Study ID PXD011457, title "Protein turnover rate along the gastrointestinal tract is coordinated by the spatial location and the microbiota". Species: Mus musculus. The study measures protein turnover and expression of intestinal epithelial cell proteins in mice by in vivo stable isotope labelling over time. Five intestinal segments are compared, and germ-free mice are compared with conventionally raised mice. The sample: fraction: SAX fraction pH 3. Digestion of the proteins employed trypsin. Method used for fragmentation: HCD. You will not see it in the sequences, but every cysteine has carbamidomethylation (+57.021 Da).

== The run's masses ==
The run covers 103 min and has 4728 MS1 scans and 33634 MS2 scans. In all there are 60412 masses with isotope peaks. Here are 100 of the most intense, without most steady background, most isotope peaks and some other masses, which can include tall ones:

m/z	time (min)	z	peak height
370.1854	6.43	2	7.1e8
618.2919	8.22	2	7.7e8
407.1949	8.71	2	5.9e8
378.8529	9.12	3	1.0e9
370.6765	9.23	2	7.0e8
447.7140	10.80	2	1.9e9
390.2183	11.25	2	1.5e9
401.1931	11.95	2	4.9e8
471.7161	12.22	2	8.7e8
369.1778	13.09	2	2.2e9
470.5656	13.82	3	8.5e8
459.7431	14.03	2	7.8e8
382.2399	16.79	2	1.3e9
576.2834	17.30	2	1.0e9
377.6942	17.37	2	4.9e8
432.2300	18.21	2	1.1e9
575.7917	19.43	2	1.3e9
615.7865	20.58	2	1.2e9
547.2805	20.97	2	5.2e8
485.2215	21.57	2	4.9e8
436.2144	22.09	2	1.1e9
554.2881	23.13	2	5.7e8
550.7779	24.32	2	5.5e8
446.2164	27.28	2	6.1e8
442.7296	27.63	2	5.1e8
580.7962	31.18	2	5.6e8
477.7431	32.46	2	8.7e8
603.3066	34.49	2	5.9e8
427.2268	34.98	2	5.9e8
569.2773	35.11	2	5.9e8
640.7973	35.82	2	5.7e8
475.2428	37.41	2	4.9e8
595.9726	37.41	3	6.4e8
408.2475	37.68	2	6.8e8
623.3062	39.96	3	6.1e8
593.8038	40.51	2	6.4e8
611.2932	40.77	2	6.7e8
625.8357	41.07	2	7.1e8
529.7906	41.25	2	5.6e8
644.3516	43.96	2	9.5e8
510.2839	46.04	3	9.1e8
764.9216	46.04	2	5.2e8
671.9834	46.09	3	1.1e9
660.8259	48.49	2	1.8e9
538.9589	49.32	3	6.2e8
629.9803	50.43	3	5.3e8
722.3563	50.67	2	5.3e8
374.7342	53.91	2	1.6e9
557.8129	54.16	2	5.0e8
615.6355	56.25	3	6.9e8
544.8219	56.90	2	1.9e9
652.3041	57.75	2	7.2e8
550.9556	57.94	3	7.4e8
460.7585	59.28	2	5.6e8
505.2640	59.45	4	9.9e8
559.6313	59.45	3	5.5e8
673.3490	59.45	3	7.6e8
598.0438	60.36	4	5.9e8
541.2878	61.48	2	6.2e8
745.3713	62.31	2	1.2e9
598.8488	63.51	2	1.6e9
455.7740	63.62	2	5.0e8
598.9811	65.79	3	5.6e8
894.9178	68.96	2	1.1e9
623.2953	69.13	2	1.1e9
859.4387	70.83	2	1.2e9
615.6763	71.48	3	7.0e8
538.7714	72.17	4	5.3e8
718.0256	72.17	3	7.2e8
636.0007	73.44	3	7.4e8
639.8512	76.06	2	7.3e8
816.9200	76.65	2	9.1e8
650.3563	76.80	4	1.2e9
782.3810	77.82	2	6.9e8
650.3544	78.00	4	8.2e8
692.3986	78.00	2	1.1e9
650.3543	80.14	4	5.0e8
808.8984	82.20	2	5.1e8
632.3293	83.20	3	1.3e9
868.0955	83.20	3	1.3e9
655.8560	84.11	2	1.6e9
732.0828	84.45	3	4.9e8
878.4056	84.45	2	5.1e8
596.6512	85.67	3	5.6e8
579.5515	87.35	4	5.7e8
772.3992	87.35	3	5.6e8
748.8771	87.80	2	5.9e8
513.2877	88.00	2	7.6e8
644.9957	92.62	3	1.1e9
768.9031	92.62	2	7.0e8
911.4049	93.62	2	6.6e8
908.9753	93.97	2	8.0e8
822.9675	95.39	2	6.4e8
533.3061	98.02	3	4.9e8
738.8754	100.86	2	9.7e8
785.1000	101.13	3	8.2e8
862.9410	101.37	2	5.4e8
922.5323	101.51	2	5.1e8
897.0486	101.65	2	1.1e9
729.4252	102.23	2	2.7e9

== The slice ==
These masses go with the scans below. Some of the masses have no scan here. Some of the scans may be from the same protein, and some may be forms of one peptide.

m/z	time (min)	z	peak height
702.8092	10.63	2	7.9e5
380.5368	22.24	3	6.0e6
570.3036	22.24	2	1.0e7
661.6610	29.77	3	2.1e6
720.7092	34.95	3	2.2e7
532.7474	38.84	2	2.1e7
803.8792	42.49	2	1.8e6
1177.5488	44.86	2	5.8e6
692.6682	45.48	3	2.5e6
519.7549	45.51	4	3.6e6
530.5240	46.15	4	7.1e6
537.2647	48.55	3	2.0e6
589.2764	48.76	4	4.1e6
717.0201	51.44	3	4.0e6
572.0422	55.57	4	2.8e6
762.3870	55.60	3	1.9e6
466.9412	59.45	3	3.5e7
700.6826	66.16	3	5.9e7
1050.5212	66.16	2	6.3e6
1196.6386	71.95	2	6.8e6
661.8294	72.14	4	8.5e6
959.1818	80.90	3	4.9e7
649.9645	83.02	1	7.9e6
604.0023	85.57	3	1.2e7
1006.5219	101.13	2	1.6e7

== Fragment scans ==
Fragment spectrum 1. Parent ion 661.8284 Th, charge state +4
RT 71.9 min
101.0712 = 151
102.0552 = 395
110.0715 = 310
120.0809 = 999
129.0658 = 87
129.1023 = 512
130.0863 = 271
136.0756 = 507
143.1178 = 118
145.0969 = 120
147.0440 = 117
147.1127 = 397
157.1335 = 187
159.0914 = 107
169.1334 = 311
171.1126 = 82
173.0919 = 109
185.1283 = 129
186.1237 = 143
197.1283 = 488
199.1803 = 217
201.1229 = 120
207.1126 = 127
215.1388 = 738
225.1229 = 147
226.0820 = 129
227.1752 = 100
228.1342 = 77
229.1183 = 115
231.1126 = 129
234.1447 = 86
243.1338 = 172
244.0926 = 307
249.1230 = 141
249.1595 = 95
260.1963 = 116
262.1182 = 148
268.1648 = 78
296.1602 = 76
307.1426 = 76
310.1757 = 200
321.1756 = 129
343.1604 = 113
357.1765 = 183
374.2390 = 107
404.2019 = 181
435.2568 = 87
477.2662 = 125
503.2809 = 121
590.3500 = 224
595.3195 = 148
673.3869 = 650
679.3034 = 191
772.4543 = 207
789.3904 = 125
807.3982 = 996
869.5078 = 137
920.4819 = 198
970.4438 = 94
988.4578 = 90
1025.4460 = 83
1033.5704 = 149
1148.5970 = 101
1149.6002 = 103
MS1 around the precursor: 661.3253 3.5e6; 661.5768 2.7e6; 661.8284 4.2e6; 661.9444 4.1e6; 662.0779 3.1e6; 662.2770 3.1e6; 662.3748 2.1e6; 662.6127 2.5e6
Top hit: no reliable match
Some peaks fit a peptide that may have been co-isolated: ELATCRSTSFNVQDLLPDREYK (4+, m/z 661.33): y_1 (147.11), b_2 (243.13), y_2 (310.18), y_4 (595.32), y_6 (807.40), y_7 (920.48), y_8 (1033.57), y_9 (1148.60)

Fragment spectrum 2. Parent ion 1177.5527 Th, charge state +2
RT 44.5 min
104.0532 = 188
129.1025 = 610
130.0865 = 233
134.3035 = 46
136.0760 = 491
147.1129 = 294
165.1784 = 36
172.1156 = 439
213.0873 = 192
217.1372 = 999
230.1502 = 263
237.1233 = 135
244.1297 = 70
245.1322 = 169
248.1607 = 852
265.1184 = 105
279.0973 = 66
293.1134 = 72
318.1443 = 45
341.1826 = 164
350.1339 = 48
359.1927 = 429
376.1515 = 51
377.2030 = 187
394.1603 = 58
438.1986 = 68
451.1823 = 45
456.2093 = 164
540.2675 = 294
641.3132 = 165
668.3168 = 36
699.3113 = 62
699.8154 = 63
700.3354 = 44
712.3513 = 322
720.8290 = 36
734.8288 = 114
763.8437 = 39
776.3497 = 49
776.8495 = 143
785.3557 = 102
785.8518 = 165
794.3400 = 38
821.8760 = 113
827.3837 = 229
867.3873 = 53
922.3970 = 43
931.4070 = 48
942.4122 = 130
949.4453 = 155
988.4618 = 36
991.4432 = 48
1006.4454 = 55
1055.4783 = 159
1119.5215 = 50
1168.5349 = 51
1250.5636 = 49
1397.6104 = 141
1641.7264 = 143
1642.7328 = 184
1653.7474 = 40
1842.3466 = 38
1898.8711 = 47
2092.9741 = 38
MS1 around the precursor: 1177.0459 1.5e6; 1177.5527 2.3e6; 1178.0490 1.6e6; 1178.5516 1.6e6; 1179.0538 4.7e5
Top hit: MLPDKDCRYALYDATYETK via the M+1 peak (near certain)
Source protein: Cofilin-1 (Cfl1, P18760)
Annotation: Imm-M (104.05), y_1-H2O (129.10), y_1-NH3 (130.09), Imm-Y (136.08), y_1 (147.11), internal PD (213.09), a_2 (217.14), y_2-H2O (230.15), internal TY-CO (237.12), internal DK (244.13), b_2 (245.13), y_2 (248.16), internal TY (265.12), internal YD (279.10), internal YE (293.11), internal PDK (341.18), internal YDA (350.13), y_3-H2O (359.19), internal TYE-H2O (376.15), y_3 (377.20), internal TYE (394.16), internal YDAT (451.18), internal PDKD (456.21), y_4 (540.27), y_5 (641.31), b_6 (700.34), y_6 (712.35), y_7 (827.38), y_16²⁺ (1006.45), p-NH3²⁺ (1168.53), b_10 (1250.56), b_13 (1641.73), b_13 iso1 (1642.73), y_13 (1653.75)

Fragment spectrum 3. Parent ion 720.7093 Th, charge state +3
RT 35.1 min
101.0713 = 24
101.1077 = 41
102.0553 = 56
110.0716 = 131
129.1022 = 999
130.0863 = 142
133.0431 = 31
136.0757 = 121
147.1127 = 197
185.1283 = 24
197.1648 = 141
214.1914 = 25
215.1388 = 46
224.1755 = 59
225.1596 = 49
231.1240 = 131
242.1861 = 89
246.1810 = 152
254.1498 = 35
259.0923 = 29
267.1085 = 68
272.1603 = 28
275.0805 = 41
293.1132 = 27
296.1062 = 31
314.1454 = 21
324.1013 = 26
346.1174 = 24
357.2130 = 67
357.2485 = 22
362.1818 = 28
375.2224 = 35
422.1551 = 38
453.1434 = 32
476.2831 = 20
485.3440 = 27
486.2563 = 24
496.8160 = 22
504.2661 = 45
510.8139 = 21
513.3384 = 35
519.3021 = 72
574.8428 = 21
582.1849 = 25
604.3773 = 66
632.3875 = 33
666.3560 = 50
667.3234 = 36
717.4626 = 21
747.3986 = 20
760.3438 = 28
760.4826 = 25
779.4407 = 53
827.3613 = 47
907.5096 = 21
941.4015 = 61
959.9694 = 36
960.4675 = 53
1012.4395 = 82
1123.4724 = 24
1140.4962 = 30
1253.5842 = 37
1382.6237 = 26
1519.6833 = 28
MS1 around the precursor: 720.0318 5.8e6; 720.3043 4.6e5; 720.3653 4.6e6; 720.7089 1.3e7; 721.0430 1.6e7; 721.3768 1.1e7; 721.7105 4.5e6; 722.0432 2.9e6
Top hit: KLTGIKHELQANCYEEVK (near certain)
Source protein: Cofilin-1 (Cfl1, P18760)
Annotation: Imm-Q (101.07), a_1 (101.11), Imm-E (102.06), Imm-H (110.07), y_1-H2O (129.10), y_1-NH3 (130.09), Imm-C(cam) (133.04), Imm-Y (136.08), y_1 (147.11), a_2 (214.19), internal LT (215.14), b_2-H2O (224.18), b_2-NH3 (225.16), b_2 (242.19), y_2 (246.18), internal LTG-H2O (254.15), internal EE (259.09), internal HE (267.11), internal LTG (272.16), internal NC (275.08), internal YE (293.11), internal CY-CO (296.11), internal QAN (314.15), internal CY (324.10), internal ANC (346.12), y_3-H2O (357.21), y_3 (375.22), internal YEE (422.16), internal CYE (453.14), a_5 (485.34), y_4-H2O (486.26), y_4 (504.27), b_9²⁺ (510.81), b_5 (513.34), b_10²⁺ (574.84), internal CYEE (582.18), y_5 (667.32), b_13²⁺ (747.40), y_12²⁺ (760.34), b_7-H2O (760.48), y_6 (827.36), y_7 (941.40), y_16²⁺ (959.97), y_16²⁺ iso1 (960.47), y_8 (1012.44), y_9-NH3 (1123.47), y_9 (1140.50), y_10 (1253.58), y_11 (1382.62), y_12 (1519.68)

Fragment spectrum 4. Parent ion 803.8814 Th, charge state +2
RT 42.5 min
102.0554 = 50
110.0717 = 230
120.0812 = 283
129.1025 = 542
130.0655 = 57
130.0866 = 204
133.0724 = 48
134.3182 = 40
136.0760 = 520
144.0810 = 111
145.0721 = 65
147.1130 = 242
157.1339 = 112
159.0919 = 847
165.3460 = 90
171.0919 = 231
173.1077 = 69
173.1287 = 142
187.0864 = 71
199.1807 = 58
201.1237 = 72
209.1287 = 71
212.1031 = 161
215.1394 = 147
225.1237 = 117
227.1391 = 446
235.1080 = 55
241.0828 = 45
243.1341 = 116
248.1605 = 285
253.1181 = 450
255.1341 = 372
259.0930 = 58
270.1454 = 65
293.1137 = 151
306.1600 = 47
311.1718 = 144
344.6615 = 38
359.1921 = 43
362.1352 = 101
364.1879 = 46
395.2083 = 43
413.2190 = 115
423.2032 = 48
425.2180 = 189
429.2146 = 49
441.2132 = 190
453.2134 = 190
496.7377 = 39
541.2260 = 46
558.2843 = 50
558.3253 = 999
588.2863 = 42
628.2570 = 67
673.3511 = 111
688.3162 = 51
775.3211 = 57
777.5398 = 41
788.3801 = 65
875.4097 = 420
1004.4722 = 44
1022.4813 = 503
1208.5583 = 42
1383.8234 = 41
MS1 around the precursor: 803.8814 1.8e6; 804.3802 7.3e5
Top hit: none found

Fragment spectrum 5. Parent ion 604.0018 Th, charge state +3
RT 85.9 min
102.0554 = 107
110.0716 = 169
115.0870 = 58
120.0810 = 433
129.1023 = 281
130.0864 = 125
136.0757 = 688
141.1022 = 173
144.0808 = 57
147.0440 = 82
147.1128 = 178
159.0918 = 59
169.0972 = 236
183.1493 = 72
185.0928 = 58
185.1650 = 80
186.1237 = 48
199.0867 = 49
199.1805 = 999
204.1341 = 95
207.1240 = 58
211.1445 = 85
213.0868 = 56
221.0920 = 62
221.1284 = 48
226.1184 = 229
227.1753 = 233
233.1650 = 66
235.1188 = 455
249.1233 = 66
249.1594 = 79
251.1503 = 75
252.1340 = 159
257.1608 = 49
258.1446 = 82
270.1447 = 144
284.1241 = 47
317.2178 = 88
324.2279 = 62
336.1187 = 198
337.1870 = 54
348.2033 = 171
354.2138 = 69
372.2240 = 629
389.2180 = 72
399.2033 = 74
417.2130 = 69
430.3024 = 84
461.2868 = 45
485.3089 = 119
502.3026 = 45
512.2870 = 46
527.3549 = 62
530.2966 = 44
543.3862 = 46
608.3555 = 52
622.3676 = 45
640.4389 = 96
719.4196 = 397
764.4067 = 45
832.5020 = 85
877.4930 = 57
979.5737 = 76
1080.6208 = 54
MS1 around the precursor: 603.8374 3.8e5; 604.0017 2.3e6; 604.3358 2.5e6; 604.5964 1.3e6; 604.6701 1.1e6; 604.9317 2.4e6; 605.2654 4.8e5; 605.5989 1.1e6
Top hit: IIYGDPATFLPHLPQK (near certain)
Source protein: E3 ubiquitin-protein ligase RNF213 (Rnf213, E9Q555)
Annotation: Imm-H (110.07), Imm-F (120.08), y_1-H2O (129.10), y_1-NH3 (130.09), Imm-Y (136.08), internal PA-CO (141.10), y_1 (147.11), internal PA (169.10), internal LP-CO (183.15), internal DP-CO (185.09), a_2 (199.18), internal PH-CO (207.12), internal LP (211.14), internal DP (213.09), internal YG (221.09), internal TF-CO (221.13), internal PQ (226.12), b_2 (227.18), internal PH (235.12), internal TF (249.12), internal HL (251.15), internal PAT-H2O (252.13), y_2-H2O (257.16), y_2-NH3 (258.14), internal PAT (270.14), internal DPA (284.12), internal YGD (336.12), internal LPH (348.20), y_3-H2O (354.21), y_3 (372.22), internal PATF (417.21), internal LPHL (461.29), y_4 (485.31), internal PATFL (530.30), y_5 (622.37), y_6 (719.42), y_7 (832.50), y_8 (979.57), y_9 (1080.62)

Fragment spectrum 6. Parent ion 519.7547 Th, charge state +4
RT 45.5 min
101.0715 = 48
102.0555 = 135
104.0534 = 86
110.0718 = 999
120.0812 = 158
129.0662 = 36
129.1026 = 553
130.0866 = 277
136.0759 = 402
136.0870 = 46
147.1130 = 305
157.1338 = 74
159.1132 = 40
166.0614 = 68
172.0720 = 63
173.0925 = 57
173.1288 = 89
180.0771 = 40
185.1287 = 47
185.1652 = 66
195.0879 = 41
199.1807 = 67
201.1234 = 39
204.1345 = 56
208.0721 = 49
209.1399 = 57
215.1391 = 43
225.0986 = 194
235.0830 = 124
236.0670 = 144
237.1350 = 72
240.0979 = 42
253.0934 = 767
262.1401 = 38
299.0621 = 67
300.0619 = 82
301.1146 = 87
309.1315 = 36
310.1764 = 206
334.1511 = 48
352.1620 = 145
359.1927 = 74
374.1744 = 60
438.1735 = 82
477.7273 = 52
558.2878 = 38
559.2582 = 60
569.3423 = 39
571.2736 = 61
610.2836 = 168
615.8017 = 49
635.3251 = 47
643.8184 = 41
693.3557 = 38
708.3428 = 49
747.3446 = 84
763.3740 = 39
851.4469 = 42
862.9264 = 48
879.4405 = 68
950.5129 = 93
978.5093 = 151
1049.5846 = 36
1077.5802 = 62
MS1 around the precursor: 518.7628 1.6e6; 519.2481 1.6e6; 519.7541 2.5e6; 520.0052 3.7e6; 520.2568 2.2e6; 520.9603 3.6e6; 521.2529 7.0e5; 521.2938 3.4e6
Top hit: DHVSLMDRYLVHGNEYK (near certain)
Source protein: E3 ubiquitin-protein ligase RNF213 (Rnf213, E9Q555)
Annotation: Imm-E (102.06), Imm-M (104.05), Imm-H (110.07), y_1-H2O (129.10), y_1-NH3 (130.09), Imm-Y (136.08), y_1 (147.11), internal GN (172.07), internal SL-CO (173.13), internal HG (195.09), internal SL (201.12), internal HV-CO (209.14), a_2 (225.10), b_2-H2O (235.08), internal HV (237.14), b_2 (253.09), internal GNE (301.11), internal HGN (309.13), y_2 (310.18), b_3-H2O (334.15), b_3 (352.16), y_6²⁺ (374.17), internal HGNE (438.17), b_8²⁺ (477.73), b_9²⁺ (559.26), y_5 (610.28), b_10²⁺ (615.80), y_6 (747.34), y_14²⁺ (862.93)

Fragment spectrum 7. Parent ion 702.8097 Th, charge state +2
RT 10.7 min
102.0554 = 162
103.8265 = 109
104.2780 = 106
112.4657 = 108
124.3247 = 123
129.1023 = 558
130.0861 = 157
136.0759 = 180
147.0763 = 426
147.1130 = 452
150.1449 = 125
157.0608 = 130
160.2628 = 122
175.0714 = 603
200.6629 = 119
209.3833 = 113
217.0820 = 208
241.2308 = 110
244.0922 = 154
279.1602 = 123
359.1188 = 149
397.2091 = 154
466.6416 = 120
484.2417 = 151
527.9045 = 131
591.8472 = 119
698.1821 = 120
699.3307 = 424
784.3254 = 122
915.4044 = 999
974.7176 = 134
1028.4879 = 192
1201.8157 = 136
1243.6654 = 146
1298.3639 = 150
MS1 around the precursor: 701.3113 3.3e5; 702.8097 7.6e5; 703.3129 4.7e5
Top hit: SSSDLSESQSSYK (near certain)
Source protein: Transmembrane protein 102 (Tmem102, Q3UPR7)
Annotation: Imm-E (102.06), y_1-H2O (129.10), y_1-NH3 (130.09), Imm-Y (136.08), a_2 (147.08), y_1 (147.11), b_2-H2O (157.06), b_2 (175.07), internal SE (217.08), b_3-H2O (244.09), b_4-H2O (359.12), y_3 (397.21), y_4 (484.24), y_6 (699.33), y_8 (915.40), y_9 (1028.49)

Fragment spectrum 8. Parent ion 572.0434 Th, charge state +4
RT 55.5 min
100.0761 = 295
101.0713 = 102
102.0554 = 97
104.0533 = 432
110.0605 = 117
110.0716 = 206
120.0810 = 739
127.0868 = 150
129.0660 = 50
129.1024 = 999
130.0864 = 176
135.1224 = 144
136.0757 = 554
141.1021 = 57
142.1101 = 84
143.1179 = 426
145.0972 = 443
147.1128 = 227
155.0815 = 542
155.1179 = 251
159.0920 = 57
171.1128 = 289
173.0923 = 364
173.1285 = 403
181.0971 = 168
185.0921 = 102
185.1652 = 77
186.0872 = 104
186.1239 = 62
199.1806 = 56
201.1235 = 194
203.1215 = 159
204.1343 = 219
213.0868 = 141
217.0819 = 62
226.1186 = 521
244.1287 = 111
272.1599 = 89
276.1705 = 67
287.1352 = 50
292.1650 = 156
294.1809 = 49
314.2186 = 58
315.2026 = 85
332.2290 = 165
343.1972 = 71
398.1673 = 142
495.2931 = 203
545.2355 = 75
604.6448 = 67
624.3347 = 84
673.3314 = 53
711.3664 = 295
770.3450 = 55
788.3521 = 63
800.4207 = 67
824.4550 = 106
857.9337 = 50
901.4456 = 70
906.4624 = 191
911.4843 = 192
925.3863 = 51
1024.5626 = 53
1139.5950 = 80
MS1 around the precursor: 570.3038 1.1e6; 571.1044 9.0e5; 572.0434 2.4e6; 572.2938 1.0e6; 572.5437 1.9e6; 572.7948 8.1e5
Top hit: ATAVMPDGQFKDISLSEYKGK (near certain)
Source protein: Peroxiredoxin-1 (Prdx1, P35700)
Annotation: Imm-Q (101.07), Imm-E (102.06), Imm-M (104.05), Imm-F (120.08), y_1-H2O (129.10), y_1-NH3 (130.09), Imm-Y (136.08), internal AV-CO (143.12), a_2 (145.10), y_1 (147.11), b_2-H2O (155.08), internal AV (171.11), b_2 (173.09), internal IS-CO (173.13), internal PD-CO (185.09), internal GQ (186.09), y_2-H2O (186.12), internal IS (201.12), y_2 (204.13), internal PD (213.09), internal SE (217.08), b_3-H2O (226.12), b_3 (244.13), internal TAV (272.16), internal FK (276.17), internal YK (292.17), y_3-H2O (314.22), y_3-NH3 (315.20), y_3 (332.23), b_4 (343.20), internal PDGQ (398.17), y_4 (495.29), internal PDGQF (545.24), y_16³⁺ (604.64), y_5 (624.33), internal PDGQFK (673.33), y_6 (711.37), y_14²⁺ (800.42), y_7 (824.46), y_15²⁺ (857.93), y_16²⁺ (906.46), y_8 (911.48), y_9 (1024.56), y_10 (1139.60)

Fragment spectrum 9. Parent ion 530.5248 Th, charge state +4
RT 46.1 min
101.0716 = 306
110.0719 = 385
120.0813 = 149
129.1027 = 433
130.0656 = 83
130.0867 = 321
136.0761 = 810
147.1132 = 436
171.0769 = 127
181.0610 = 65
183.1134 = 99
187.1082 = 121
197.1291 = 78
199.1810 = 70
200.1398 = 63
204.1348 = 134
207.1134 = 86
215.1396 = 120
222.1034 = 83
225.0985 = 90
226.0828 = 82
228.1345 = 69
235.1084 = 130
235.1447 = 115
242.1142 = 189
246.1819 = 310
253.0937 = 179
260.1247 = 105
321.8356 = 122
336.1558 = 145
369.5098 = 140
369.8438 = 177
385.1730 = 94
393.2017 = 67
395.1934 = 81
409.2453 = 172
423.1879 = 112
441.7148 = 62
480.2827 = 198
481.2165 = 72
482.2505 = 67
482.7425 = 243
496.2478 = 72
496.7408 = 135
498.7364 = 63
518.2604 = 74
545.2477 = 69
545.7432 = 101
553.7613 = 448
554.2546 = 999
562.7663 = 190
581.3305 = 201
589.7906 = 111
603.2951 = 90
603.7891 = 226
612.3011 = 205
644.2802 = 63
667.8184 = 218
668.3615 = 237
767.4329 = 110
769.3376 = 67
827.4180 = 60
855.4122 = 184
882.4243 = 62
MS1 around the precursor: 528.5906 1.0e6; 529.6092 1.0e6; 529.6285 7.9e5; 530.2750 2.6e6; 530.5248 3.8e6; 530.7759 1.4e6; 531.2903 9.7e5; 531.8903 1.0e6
Top hit: QNLSRSWHDVQVSTAYVK via the M+1 peak (near certain)
Source protein: Tumor protein D54 (Tpd52l2, Q9CYZ2)
Annotation: a_1 (101.07), Imm-H (110.07), y_1-H2O (129.10), y_1-NH3 (130.09), Imm-Y (136.08), y_1 (147.11), internal VS (187.11), internal NL-CO (200.14), internal AY-CO (207.11), b_2-H2O (225.10), b_2-NH3 (226.08), internal NL (228.13), internal AY (235.11), internal STA-H2O (242.11), y_2 (246.18), internal HD (253.09), internal STA (260.12), internal TAY (336.16), y_3 (409.25), internal STAY (423.19), y_4 (480.28), b_8-H2O²⁺ (496.25), b_8-NH3²⁺ (496.74), b_9-H2O²⁺ (553.76), b_9-NH3²⁺ (554.25), b_9²⁺ (562.77), y_5 (581.33), b_10-H2O²⁺ (603.30), b_10-NH3²⁺ (603.79), b_10²⁺ (612.30), b_11-NH3²⁺ (667.82), y_6 (668.36), y_7 (767.43)

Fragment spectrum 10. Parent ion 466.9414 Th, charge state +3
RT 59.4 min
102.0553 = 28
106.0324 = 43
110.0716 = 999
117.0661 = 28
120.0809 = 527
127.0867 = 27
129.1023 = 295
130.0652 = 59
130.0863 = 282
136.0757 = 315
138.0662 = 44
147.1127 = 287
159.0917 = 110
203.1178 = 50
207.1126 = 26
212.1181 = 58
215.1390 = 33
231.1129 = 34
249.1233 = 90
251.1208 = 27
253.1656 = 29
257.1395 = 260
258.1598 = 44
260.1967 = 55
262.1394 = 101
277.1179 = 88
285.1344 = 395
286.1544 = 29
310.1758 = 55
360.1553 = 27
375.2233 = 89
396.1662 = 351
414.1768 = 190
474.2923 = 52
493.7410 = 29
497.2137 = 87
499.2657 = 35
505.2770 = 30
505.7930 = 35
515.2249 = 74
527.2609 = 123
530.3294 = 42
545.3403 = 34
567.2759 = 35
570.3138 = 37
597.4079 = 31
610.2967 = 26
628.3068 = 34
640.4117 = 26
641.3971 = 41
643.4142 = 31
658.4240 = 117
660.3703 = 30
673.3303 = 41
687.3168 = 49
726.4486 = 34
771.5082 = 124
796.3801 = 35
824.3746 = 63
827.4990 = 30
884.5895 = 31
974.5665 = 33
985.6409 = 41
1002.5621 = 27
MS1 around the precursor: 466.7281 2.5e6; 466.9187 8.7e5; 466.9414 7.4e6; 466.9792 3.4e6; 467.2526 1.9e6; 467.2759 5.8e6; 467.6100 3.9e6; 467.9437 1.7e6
Top hit: HFETLLLRELK (near certain)
Source protein: E3 ubiquitin-protein ligase RNF213 (Rnf213, E9Q555)
Annotation: Imm-E (102.06), Imm-H (110.07), Imm-F (120.08), y_1-H2O (129.10), y_1-NH3 (130.09), y_1 (147.11), internal TL (215.14), internal FE-CO (249.12), a_2 (257.14), y_2 (260.20), internal FE (277.12), b_2 (285.13), b_3-H2O (396.17), b_3 (414.18), b_4-H2O (497.21), b_8²⁺ (505.79), b_4 (515.22), y_4 (545.34), b_9²⁺ (570.31), b_5-H2O (610.30), b_5 (628.31), y_5-H2O (640.41), y_5-NH3 (641.40), y_5 (658.42), y_6 (771.51), y_7 (884.59), y_8 (985.64)

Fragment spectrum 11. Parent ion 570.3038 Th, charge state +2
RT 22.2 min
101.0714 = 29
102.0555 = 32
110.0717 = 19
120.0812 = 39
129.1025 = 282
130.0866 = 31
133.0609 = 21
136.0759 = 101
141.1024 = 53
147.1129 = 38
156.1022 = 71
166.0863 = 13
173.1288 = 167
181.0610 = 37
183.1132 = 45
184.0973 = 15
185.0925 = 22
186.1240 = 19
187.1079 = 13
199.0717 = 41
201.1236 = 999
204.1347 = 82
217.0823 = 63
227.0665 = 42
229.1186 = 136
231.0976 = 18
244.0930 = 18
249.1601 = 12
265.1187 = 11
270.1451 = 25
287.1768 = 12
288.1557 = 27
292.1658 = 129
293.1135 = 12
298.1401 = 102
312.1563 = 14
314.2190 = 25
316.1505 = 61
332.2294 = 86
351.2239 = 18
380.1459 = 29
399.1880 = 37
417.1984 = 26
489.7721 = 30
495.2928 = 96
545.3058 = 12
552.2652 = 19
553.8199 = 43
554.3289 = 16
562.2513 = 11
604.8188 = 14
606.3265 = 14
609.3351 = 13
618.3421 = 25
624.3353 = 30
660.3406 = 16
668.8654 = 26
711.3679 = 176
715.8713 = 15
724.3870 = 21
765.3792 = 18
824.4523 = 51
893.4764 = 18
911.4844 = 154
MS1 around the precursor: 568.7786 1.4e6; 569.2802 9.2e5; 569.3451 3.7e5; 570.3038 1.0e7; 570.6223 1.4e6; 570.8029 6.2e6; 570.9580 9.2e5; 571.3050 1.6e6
Against scan 8, the neutral mass is about 1145.55 Da lighter. Recurring here: scan 8's y_1, y_2, y_3, y_4, y_5, y_6, y_7 and y_8.
Top hit: DISLSEYKGK (near certain)
Source protein: Peroxiredoxin-1 (Prdx1, P35700)
Annotation: Imm-E (102.06), y_1-H2O (129.10), y_1-NH3 (130.09), Imm-Y (136.08), y_1 (147.11), y_2-H2O (186.12), y_2-NH3 (187.11), internal SE-H2O (199.07), a_2 (201.12), y_2 (204.13), internal SE (217.08), b_2 (229.12), internal EY-CO (265.12), a_3 (288.16), internal YK (292.17), internal EY (293.11), b_3-H2O (298.14), y_3-H2O (314.22), b_3 (316.15), y_3 (332.23), internal SEY (380.15), internal SLSE (417.20), y_4 (495.29), y_5-H2O (606.33), y_5 (624.34), y_6 (711.37), y_7 (824.45), y_8-H2O (893.48), y_8 (911.48)

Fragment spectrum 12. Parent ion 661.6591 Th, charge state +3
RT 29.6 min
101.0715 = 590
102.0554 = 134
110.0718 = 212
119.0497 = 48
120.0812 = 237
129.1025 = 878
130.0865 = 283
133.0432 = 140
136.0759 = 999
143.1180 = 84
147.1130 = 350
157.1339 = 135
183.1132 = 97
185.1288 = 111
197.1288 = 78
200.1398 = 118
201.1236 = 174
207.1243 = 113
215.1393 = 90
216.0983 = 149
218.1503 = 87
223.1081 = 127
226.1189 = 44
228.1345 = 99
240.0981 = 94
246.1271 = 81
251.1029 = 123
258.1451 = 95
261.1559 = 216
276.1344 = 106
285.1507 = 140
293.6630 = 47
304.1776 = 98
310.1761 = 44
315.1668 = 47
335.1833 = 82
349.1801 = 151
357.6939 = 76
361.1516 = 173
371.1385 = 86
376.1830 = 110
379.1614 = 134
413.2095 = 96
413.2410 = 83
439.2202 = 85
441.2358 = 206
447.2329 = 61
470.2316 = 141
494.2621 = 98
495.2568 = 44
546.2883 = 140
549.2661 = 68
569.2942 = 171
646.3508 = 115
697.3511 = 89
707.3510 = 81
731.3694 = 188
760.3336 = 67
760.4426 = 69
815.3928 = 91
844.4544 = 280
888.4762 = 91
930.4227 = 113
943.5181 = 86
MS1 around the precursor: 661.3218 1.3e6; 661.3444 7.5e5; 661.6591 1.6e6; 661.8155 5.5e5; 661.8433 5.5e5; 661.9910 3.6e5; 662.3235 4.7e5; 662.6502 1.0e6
Top hit: RFHQQQNLDTFQYEK via the M+1 peak (near certain)
Source protein: E3 ubiquitin-protein ligase RNF213 (Rnf213, E9Q555)
Annotation: Imm-Q (101.07), Imm-E (102.06), Imm-H (110.07), Imm-F (120.08), y_1-H2O (129.10), y_1-NH3 (130.09), Imm-Y (136.08), y_1 (147.11), y_2-H2O (258.15), b_4²⁺ (285.15), b_2 (304.18), b_5²⁺ (349.18), b_6²⁺ (413.21), a_3 (413.24), y_3 (439.22), b_3 (441.24), b_7²⁺ (470.23), y_4-H2O (549.27), b_4 (569.29), b_5 (697.35), y_6 (815.39), y_7 (930.42)

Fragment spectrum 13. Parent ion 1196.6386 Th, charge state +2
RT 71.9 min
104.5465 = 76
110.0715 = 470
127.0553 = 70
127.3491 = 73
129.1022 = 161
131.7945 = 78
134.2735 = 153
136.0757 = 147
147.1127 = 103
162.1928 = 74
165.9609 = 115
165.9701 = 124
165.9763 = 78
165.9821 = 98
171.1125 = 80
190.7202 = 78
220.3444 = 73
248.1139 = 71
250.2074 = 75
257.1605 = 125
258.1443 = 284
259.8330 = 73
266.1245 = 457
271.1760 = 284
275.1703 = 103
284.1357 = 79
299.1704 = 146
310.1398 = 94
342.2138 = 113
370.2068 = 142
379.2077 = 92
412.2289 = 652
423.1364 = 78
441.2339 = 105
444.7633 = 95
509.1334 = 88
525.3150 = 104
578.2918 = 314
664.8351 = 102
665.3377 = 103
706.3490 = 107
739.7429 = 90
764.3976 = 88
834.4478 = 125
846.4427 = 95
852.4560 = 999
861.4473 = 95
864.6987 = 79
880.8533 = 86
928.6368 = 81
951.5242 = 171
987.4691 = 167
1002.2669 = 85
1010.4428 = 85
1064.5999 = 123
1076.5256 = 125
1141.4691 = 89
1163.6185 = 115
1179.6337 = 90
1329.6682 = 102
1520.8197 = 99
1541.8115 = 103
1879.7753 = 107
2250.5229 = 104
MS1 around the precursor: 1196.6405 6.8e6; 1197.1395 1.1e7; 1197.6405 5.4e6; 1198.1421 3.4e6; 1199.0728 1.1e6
Top hit: AGGLATTGDKDILDIVPTEIHQK (near certain)
Source protein: Fructose-1,6-bisphosphatase 1 (Fbp1, Q9QXD6)
Annotation: Imm-H (110.07), y_1-H2O (129.10), y_1 (147.11), internal GL (171.11), y_2-H2O (257.16), y_2-NH3 (258.14), internal HQ (266.12), a_4 (271.18), y_2 (275.17), b_4 (299.17), a_5 (342.21), b_5 (370.21), internal IHQ (379.21), y_3 (412.23), internal PTEI (441.23), y_4 (525.32), internal PTEIH (578.29), b_14²⁺ (664.84), b_14²⁺ iso1 (665.34), internal PTEIHQ (706.35), y_7-H2O (834.45), y_7 (852.46), b_18-NH3²⁺ (861.45), y_8 (951.52), b_11 (987.47), y_9 (1064.60), y_10 (1179.63), y_13 (1520.82)

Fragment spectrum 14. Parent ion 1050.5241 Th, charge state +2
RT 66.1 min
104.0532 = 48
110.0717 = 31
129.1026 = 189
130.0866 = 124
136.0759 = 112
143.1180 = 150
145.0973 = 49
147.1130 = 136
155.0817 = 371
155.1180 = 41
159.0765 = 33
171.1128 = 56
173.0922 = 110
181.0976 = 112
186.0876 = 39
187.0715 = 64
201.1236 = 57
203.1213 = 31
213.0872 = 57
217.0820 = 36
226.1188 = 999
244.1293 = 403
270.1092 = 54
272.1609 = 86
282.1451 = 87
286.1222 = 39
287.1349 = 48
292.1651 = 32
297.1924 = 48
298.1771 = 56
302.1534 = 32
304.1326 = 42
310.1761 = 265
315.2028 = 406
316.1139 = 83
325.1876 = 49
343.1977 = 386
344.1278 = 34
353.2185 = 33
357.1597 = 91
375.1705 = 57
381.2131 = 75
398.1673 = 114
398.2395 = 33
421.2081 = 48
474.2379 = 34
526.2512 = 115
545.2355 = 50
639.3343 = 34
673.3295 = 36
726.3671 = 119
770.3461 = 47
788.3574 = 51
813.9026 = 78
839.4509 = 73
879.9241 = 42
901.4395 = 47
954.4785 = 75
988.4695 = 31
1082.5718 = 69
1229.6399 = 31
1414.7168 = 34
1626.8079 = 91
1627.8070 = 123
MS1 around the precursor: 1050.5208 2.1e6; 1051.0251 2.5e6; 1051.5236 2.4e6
Relative to scan 8, the neutral mass is about 185.11 Da lighter. Shared peaks include that scan's b_2, b_3, b_4 and y_1. Shifted by that mass: scan 8's y_4 to 310.18 (y_2 here), y_6 to 526.25 (y_4 here), y_7 to 639.33 (y_5 here), y_8 to 726.37 (y_6 here), y_9 to 839.45 (y_7 here).
Top hit: ATAVMPDGQFKDISLSEYK (near certain)
Source protein: Peroxiredoxin-1 (Prdx1, P35700)
Annotation: Imm-M (104.05), y_1-H2O (129.10), y_1-NH3 (130.09), Imm-Y (136.08), internal AV-CO (143.12), a_2 (145.10), y_1 (147.11), b_2-H2O (155.08), internal AV (171.11), b_2 (173.09), internal GQ (186.09), internal IS (201.12), internal PD (213.09), internal SE (217.08), b_3-H2O (226.12), b_3 (244.13), internal PDG (270.11), internal TAV (272.16), y_2-H2O (292.17), internal AVM (302.15), y_2 (310.18), a_4 (315.20), b_4-H2O (325.19), b_4 (343.20), internal MPD (344.13), internal PDGQ (398.17), y_3-H2O (421.21), b_5 (474.24), y_4 (526.25), internal PDGQF (545.24), y_5 (639.33), internal PDGQFK (673.33), y_6 (726.37), y_14²⁺ (813.90), y_7 (839.45), y_8 (954.48), y_9 (1082.57), y_10 (1229.64), y_12 (1414.72), y_14 (1626.81), y_14 iso1 (1627.81)

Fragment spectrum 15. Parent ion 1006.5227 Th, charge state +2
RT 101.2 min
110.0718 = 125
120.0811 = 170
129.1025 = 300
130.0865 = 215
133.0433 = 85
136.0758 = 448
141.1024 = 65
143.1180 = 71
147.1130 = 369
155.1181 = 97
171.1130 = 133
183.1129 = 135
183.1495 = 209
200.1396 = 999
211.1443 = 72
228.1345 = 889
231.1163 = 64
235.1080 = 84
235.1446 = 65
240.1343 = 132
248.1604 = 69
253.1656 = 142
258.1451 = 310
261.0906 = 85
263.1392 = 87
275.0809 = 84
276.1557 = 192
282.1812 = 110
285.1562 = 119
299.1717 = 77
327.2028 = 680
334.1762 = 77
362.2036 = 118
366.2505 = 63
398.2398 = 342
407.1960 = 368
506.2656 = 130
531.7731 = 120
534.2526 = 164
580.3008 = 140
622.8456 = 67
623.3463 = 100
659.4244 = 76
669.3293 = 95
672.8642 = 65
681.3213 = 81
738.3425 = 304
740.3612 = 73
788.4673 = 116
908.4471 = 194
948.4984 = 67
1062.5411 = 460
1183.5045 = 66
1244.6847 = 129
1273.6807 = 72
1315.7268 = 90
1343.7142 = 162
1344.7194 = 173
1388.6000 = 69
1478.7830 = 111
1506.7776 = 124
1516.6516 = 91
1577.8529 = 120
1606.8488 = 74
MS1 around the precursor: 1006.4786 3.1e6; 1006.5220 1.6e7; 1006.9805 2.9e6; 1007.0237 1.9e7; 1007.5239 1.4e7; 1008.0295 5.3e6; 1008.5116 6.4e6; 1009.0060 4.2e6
Top hit: LRLLYECNPIAYVMEK (near certain)
Source protein: Fructose-1,6-bisphosphatase 1 (Fbp1, Q9QXD6)
Annotation: y_1-H2O (129.10), y_1-NH3 (130.09), Imm-C(cam) (133.04), Imm-Y (136.08), y_1 (147.11), b_2-NH3 (253.17), y_2-H2O (258.15), y_2 (276.16), internal PIA (282.18), internal AYV (334.18), b_3-NH3 (366.25), y_3 (407.20), y_4 (506.27), b_8²⁺ (531.77), b_9²⁺ (580.30), b_5 (659.42), y_5 (669.33), y_6 (740.36), b_6 (788.47), b_7 (948.50), b_8 (1062.54), a_11 (1315.73), b_11 (1343.71), b_11 iso1 (1344.72), a_12 (1478.78), b_12 (1506.78)

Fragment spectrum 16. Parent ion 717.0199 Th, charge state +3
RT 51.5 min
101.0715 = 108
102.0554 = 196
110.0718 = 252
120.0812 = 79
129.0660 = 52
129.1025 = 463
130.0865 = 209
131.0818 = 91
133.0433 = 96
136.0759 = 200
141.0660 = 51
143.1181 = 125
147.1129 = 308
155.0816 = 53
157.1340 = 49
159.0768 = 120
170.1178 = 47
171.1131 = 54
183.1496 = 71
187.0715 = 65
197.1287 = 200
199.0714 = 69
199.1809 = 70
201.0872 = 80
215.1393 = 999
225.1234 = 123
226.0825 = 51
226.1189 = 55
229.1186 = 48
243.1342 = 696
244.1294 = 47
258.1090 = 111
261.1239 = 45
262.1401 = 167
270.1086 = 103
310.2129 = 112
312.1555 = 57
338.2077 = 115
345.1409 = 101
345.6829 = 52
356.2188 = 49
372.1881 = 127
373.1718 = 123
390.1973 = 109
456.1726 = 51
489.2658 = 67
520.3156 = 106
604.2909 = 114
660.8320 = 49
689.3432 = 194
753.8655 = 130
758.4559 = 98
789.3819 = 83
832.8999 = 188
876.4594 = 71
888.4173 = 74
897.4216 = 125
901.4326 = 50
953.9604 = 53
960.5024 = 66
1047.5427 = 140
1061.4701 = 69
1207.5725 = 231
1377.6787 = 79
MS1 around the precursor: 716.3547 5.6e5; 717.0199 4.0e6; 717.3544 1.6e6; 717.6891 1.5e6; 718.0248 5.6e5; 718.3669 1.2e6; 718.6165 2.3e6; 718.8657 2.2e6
Top hit: ELIESAEGICSSDRLVQDK (near certain)
Source protein: E3 ubiquitin-protein ligase RNF213 (Rnf213, E9Q555)
Annotation: Imm-Q (101.07), a_1 (102.06), y_1-H2O (129.10), y_1-NH3 (130.09), internal SA-CO (131.08), Imm-C(cam) (133.04), internal SA-H2O (141.07), internal GI-CO (143.12), y_1 (147.11), internal SA (159.08), internal GI (171.11), internal EG (187.07), internal AE (201.09), a_2 (215.14), b_2-H2O (225.12), b_2 (243.13), y_2-H2O (244.13), internal AEG (258.11), y_2 (262.14), b_3-H2O (338.21), internal SAEG (345.14), b_3 (356.22), y_3-H2O (372.19), y_3-NH3 (373.17), y_3 (390.20), y_4 (489.27), y_10²⁺ (604.29), y_11²⁺ (660.83), y_12²⁺ (689.34), y_13²⁺ (753.87), y_6 (758.46), y_14²⁺ (789.38), y_15²⁺ (832.90), y_16-H2O²⁺ (888.42), y_16²⁺ (897.42), y_17²⁺ (953.96), y_8 (960.50), y_9 (1047.54), y_10 (1207.57), y_12 (1377.68)

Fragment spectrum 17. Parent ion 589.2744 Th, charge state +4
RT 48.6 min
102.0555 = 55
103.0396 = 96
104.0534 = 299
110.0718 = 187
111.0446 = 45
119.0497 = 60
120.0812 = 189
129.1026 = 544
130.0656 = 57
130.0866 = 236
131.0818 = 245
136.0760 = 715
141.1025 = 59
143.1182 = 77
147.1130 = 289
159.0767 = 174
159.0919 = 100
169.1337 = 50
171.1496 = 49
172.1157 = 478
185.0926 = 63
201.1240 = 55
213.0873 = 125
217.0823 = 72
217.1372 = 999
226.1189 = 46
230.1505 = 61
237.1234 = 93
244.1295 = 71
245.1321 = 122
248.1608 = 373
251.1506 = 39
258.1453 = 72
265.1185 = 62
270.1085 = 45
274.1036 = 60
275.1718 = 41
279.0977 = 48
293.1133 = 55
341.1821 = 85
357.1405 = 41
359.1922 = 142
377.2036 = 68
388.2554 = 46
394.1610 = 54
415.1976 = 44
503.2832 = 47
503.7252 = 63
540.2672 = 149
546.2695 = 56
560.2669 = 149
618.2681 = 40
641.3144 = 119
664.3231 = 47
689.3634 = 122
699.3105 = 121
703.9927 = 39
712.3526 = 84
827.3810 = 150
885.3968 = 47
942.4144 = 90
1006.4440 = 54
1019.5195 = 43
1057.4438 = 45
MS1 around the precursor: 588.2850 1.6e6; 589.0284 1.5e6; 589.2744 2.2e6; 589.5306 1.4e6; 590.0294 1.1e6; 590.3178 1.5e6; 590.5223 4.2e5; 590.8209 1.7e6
Top hit: MLPDKDCRYALYDATYETK via the M+1 peak (toss-up); alternatively MLPDKDCR[+0.9840]YALYDATYETK (toss-up)
Deamidation and a 13C precursor both add about 1 Da.
Source protein: Cofilin-1 (Cfl1, P18760), if the peptide is right
Annotation, taking the likeliest candidate: Imm-E (102.06), Imm-M (104.05), y_1-H2O (129.10), y_1-NH3 (130.09), Imm-Y (136.08), y_1 (147.11), internal PD-CO (185.09), internal PD (213.09), a_2 (217.14), y_2-H2O (230.15), internal TY-CO (237.12), internal DK (244.13), b_2 (245.13), y_2 (248.16), internal TY (265.12), internal YD (279.10), internal YE (293.11), internal PDK (341.18), y_3-H2O (359.19), y_3 (377.20), internal TYE (394.16), y_4 (540.27), y_5 (641.31), y_6 (712.35), y_7 (827.38)

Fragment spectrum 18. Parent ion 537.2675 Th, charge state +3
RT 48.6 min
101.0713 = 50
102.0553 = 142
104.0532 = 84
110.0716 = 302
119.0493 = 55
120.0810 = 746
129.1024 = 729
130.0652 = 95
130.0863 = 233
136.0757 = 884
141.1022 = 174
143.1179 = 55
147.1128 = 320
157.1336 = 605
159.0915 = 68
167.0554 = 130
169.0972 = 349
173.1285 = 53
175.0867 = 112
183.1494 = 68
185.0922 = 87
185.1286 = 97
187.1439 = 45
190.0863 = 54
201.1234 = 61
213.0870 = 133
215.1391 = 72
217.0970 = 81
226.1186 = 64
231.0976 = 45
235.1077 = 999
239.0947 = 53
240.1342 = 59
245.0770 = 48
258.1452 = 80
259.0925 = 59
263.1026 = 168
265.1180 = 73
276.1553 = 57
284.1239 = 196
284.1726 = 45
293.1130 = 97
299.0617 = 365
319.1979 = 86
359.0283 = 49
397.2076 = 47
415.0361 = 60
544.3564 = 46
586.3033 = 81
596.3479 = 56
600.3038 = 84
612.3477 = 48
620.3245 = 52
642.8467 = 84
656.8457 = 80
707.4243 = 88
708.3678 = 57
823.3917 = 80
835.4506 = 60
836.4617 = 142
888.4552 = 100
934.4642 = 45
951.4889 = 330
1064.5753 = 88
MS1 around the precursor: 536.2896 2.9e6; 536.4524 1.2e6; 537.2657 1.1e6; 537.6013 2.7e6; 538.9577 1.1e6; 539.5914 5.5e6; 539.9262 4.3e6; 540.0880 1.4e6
Top hit: DFDPAIN[+0.9840]EYLQRK (near certain)
Source protein: Fructose-1,6-bisphosphatase 1 (Fbp1, Q9QXD6)
Annotation: Imm-Q (101.07), Imm-E (102.06), Imm-F (120.08), y_1-H2O (129.10), y_1-NH3 (130.09), Imm-Y (136.08), internal PA-CO (141.10), y_1 (147.11), internal AI-CO (157.13), internal PA (169.10), internal DP-CO (185.09), internal AI (185.13), internal DP (213.09), a_2 (235.11), internal N[+0.9840]E (245.08), b_2 (263.10), internal EY-CO (265.12), internal DPA (284.12), internal EY (293.11), internal DPAI (397.21), y_4 (544.36), y_5 (707.42), y_6 (836.46), y_7-NH3 (934.46), y_7 (951.49), y_8 (1064.58)

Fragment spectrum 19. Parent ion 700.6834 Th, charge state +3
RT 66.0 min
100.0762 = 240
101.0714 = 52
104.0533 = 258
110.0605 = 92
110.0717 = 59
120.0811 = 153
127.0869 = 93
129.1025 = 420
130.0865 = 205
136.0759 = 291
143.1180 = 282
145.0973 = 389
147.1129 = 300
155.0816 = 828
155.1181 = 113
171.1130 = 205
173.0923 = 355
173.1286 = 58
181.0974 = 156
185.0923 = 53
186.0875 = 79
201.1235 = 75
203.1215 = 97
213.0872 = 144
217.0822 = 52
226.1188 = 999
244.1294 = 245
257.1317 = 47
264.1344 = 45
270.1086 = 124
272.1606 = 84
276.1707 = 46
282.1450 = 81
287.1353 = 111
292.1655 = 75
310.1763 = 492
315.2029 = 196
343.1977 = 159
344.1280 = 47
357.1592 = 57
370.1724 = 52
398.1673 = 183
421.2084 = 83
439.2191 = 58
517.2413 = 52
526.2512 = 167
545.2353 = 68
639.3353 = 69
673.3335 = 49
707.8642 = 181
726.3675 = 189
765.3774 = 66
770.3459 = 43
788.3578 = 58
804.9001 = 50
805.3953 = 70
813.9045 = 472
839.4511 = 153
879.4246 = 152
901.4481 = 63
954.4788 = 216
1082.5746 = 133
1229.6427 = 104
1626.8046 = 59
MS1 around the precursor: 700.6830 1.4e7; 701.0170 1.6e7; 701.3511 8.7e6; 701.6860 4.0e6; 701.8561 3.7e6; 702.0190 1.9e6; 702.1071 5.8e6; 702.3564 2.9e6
Same neutral mass as scan 14, in a different charge state and at about the same time. Recurring here: that scan's y_5, y_6, y_7, y_8, y_9, y_10, y_14 and y_14²⁺.
Top hit: ATAVMPDGQFKDISLSEYK (near certain)
Source protein: Peroxiredoxin-1 (Prdx1, P35700)
Annotation: Imm-Q (101.07), Imm-M (104.05), Imm-F (120.08), y_1-H2O (129.10), y_1-NH3 (130.09), Imm-Y (136.08), internal AV-CO (143.12), a_2 (145.10), y_1 (147.11), b_2-H2O (155.08), internal AV (171.11), b_2 (173.09), internal IS-CO (173.13), internal PD-CO (185.09), internal GQ (186.09), internal IS (201.12), internal PD (213.09), internal SE (217.08), b_3-H2O (226.12), b_3 (244.13), internal PDG (270.11), internal TAV (272.16), internal FK (276.17), y_2-H2O (292.17), y_2 (310.18), a_4 (315.20), b_4 (343.20), internal MPD (344.13), internal PDGQ (398.17), y_3-H2O (421.21), y_3 (439.22), y_4 (526.25), internal PDGQF (545.24), y_5 (639.34), internal PDGQFK (673.33), y_12²⁺ (707.86), y_6 (726.37), y_13²⁺ (765.38), y_14-H2O²⁺ (804.90), y_14-NH3²⁺ (805.40), y_14²⁺ (813.90), y_7 (839.45), y_15²⁺ (879.42), y_8 (954.48), y_9 (1082.57), y_10 (1229.64), y_14 (1626.80)

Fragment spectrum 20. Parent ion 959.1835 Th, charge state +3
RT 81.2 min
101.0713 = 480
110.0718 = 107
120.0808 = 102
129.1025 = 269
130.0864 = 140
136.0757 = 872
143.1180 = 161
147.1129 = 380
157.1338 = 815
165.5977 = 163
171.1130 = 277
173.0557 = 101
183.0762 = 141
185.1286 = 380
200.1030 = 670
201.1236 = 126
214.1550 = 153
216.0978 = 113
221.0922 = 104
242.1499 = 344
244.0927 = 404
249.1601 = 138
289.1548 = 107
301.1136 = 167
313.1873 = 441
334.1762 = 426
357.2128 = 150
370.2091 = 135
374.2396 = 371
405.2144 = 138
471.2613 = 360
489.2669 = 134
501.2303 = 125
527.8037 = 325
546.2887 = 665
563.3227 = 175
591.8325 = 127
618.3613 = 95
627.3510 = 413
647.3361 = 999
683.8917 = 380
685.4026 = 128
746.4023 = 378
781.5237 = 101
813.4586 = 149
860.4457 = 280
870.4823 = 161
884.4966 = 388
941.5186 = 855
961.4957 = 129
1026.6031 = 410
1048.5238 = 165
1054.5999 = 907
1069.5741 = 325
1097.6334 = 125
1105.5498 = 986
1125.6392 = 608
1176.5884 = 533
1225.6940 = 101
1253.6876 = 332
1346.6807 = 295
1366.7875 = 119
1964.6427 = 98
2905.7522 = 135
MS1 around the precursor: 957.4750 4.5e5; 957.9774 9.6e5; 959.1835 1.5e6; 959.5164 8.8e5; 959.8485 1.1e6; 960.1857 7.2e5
Top hit: AISSAVRQAGIAQLYGIAGSTNVTGDQVK (near certain)
Source protein: Fructose-1,6-bisphosphatase 1 (Fbp1, Q9QXD6)
Annotation: Imm-Q (101.07), y_1-H2O (129.10), y_1-NH3 (130.09), Imm-Y (136.08), internal AV-CO (143.12), y_1 (147.11), a_2 (157.13), internal AV (171.11), internal GD (173.06), b_2 (185.13), internal QA (200.10), internal IS (201.12), internal QL-CO (214.16), internal TN (216.10), internal YG (221.09), internal QL (242.15), internal DQ (244.09), internal GDQ (301.11), internal IAQ (313.19), internal LYG (334.18), y_3-NH3 (357.21), internal QAGI (370.21), y_3 (374.24), internal QLY (405.21), b_10²⁺ (471.26), y_4 (489.27), b_11²⁺ (527.80), y_5 (546.29), b_12²⁺ (563.32), b_13²⁺ (627.35), y_6 (647.34), b_14²⁺ (683.89), b_7 (685.40), y_7 (746.40), b_8 (813.46), y_8 (860.45), b_9 (884.50), b_10 (941.52), y_9 (961.50), a_11 (1026.60), y_10 (1048.52), b_11 (1054.60), y_11 (1105.55), b_12 (1125.64), y_12 (1176.59), a_13 (1225.69), b_13 (1253.69), y_14 (1346.68), b_14 (1366.79)

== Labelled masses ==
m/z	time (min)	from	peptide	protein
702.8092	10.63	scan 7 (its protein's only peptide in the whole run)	SSSDLSESQSSYK	Tmem102 (rests on one peptide)
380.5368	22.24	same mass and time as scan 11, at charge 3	DISLSEYKGK	Prdx1
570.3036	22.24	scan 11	DISLSEYKGK	Prdx1
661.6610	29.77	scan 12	RFHQQQNLDTFQYEK via the M+1 peak	Rnf213
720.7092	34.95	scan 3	KLTGIKHELQANCYEEVK	Cfl1
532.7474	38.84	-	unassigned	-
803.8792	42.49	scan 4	unassigned	-
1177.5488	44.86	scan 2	MLPDKDCRYALYDATYETK via the M+1 peak	Cfl1
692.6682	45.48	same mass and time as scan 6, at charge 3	DHVSLMDRYLVHGNEYK	Rnf213
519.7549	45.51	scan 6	DHVSLMDRYLVHGNEYK	Rnf213
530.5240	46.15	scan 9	QNLSRSWHDVQVSTAYVK via the M+1 peak	Tpd52l2
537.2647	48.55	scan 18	DFDPAIN[+0.9840]EYLQRK	Fbp1
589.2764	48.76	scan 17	MLPDKDCRYALYDATYETK via the M+1 peak (only a guess)	Cfl1, if the peptide is right
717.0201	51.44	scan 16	ELIESAEGICSSDRLVQDK	Rnf213
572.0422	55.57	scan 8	ATAVMPDGQFKDISLSEYKGK	Prdx1
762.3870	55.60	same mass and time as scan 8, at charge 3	ATAVMPDGQFKDISLSEYKGK	Prdx1
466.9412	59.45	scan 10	HFETLLLRELK	Rnf213
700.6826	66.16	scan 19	ATAVMPDGQFKDISLSEYK	Prdx1
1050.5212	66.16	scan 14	ATAVMPDGQFKDISLSEYK	Prdx1
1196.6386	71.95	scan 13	AGGLATTGDKDILDIVPTEIHQK	Fbp1
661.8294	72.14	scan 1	unassigned	-
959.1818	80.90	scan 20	AISSAVRQAGIAQLYGIAGSTNVTGDQVK	Fbp1
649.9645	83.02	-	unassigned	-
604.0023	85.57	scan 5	IIYGDPATFLPHLPQK	Rnf213
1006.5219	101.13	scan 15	LRLLYECNPIAYVMEK	Fbp1

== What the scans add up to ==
- Scans 2 and 3: 2 peptides of Cofilin-1 (Cfl1, P18760). These scans cover residues 74-92 and 127-144 of its 166 residues. Scan 17 may belong here too.
- Scans 5, 6, 10, 12 and 16: 5 peptides of E3 ubiquitin-protein ligase RNF213 (Rnf213, E9Q555). These scans cover residues 2134-2148, 2870-2888, 4265-4281, 4623-4633 and 4660-4675 of its 5148 residues.
- Scans 8, 11, 14 and 19: 3 peptides of Peroxiredoxin-1 (Prdx1, P35700). These scans cover residues 17-37 of its 199 residues.
- Scans 13, 15, 18 and 20: 4 peptides of Fructose-1,6-bisphosphatase 1 (Fbp1, Q9QXD6). These scans cover residues 44-72, 219-231 and 276-314 of its 338 residues.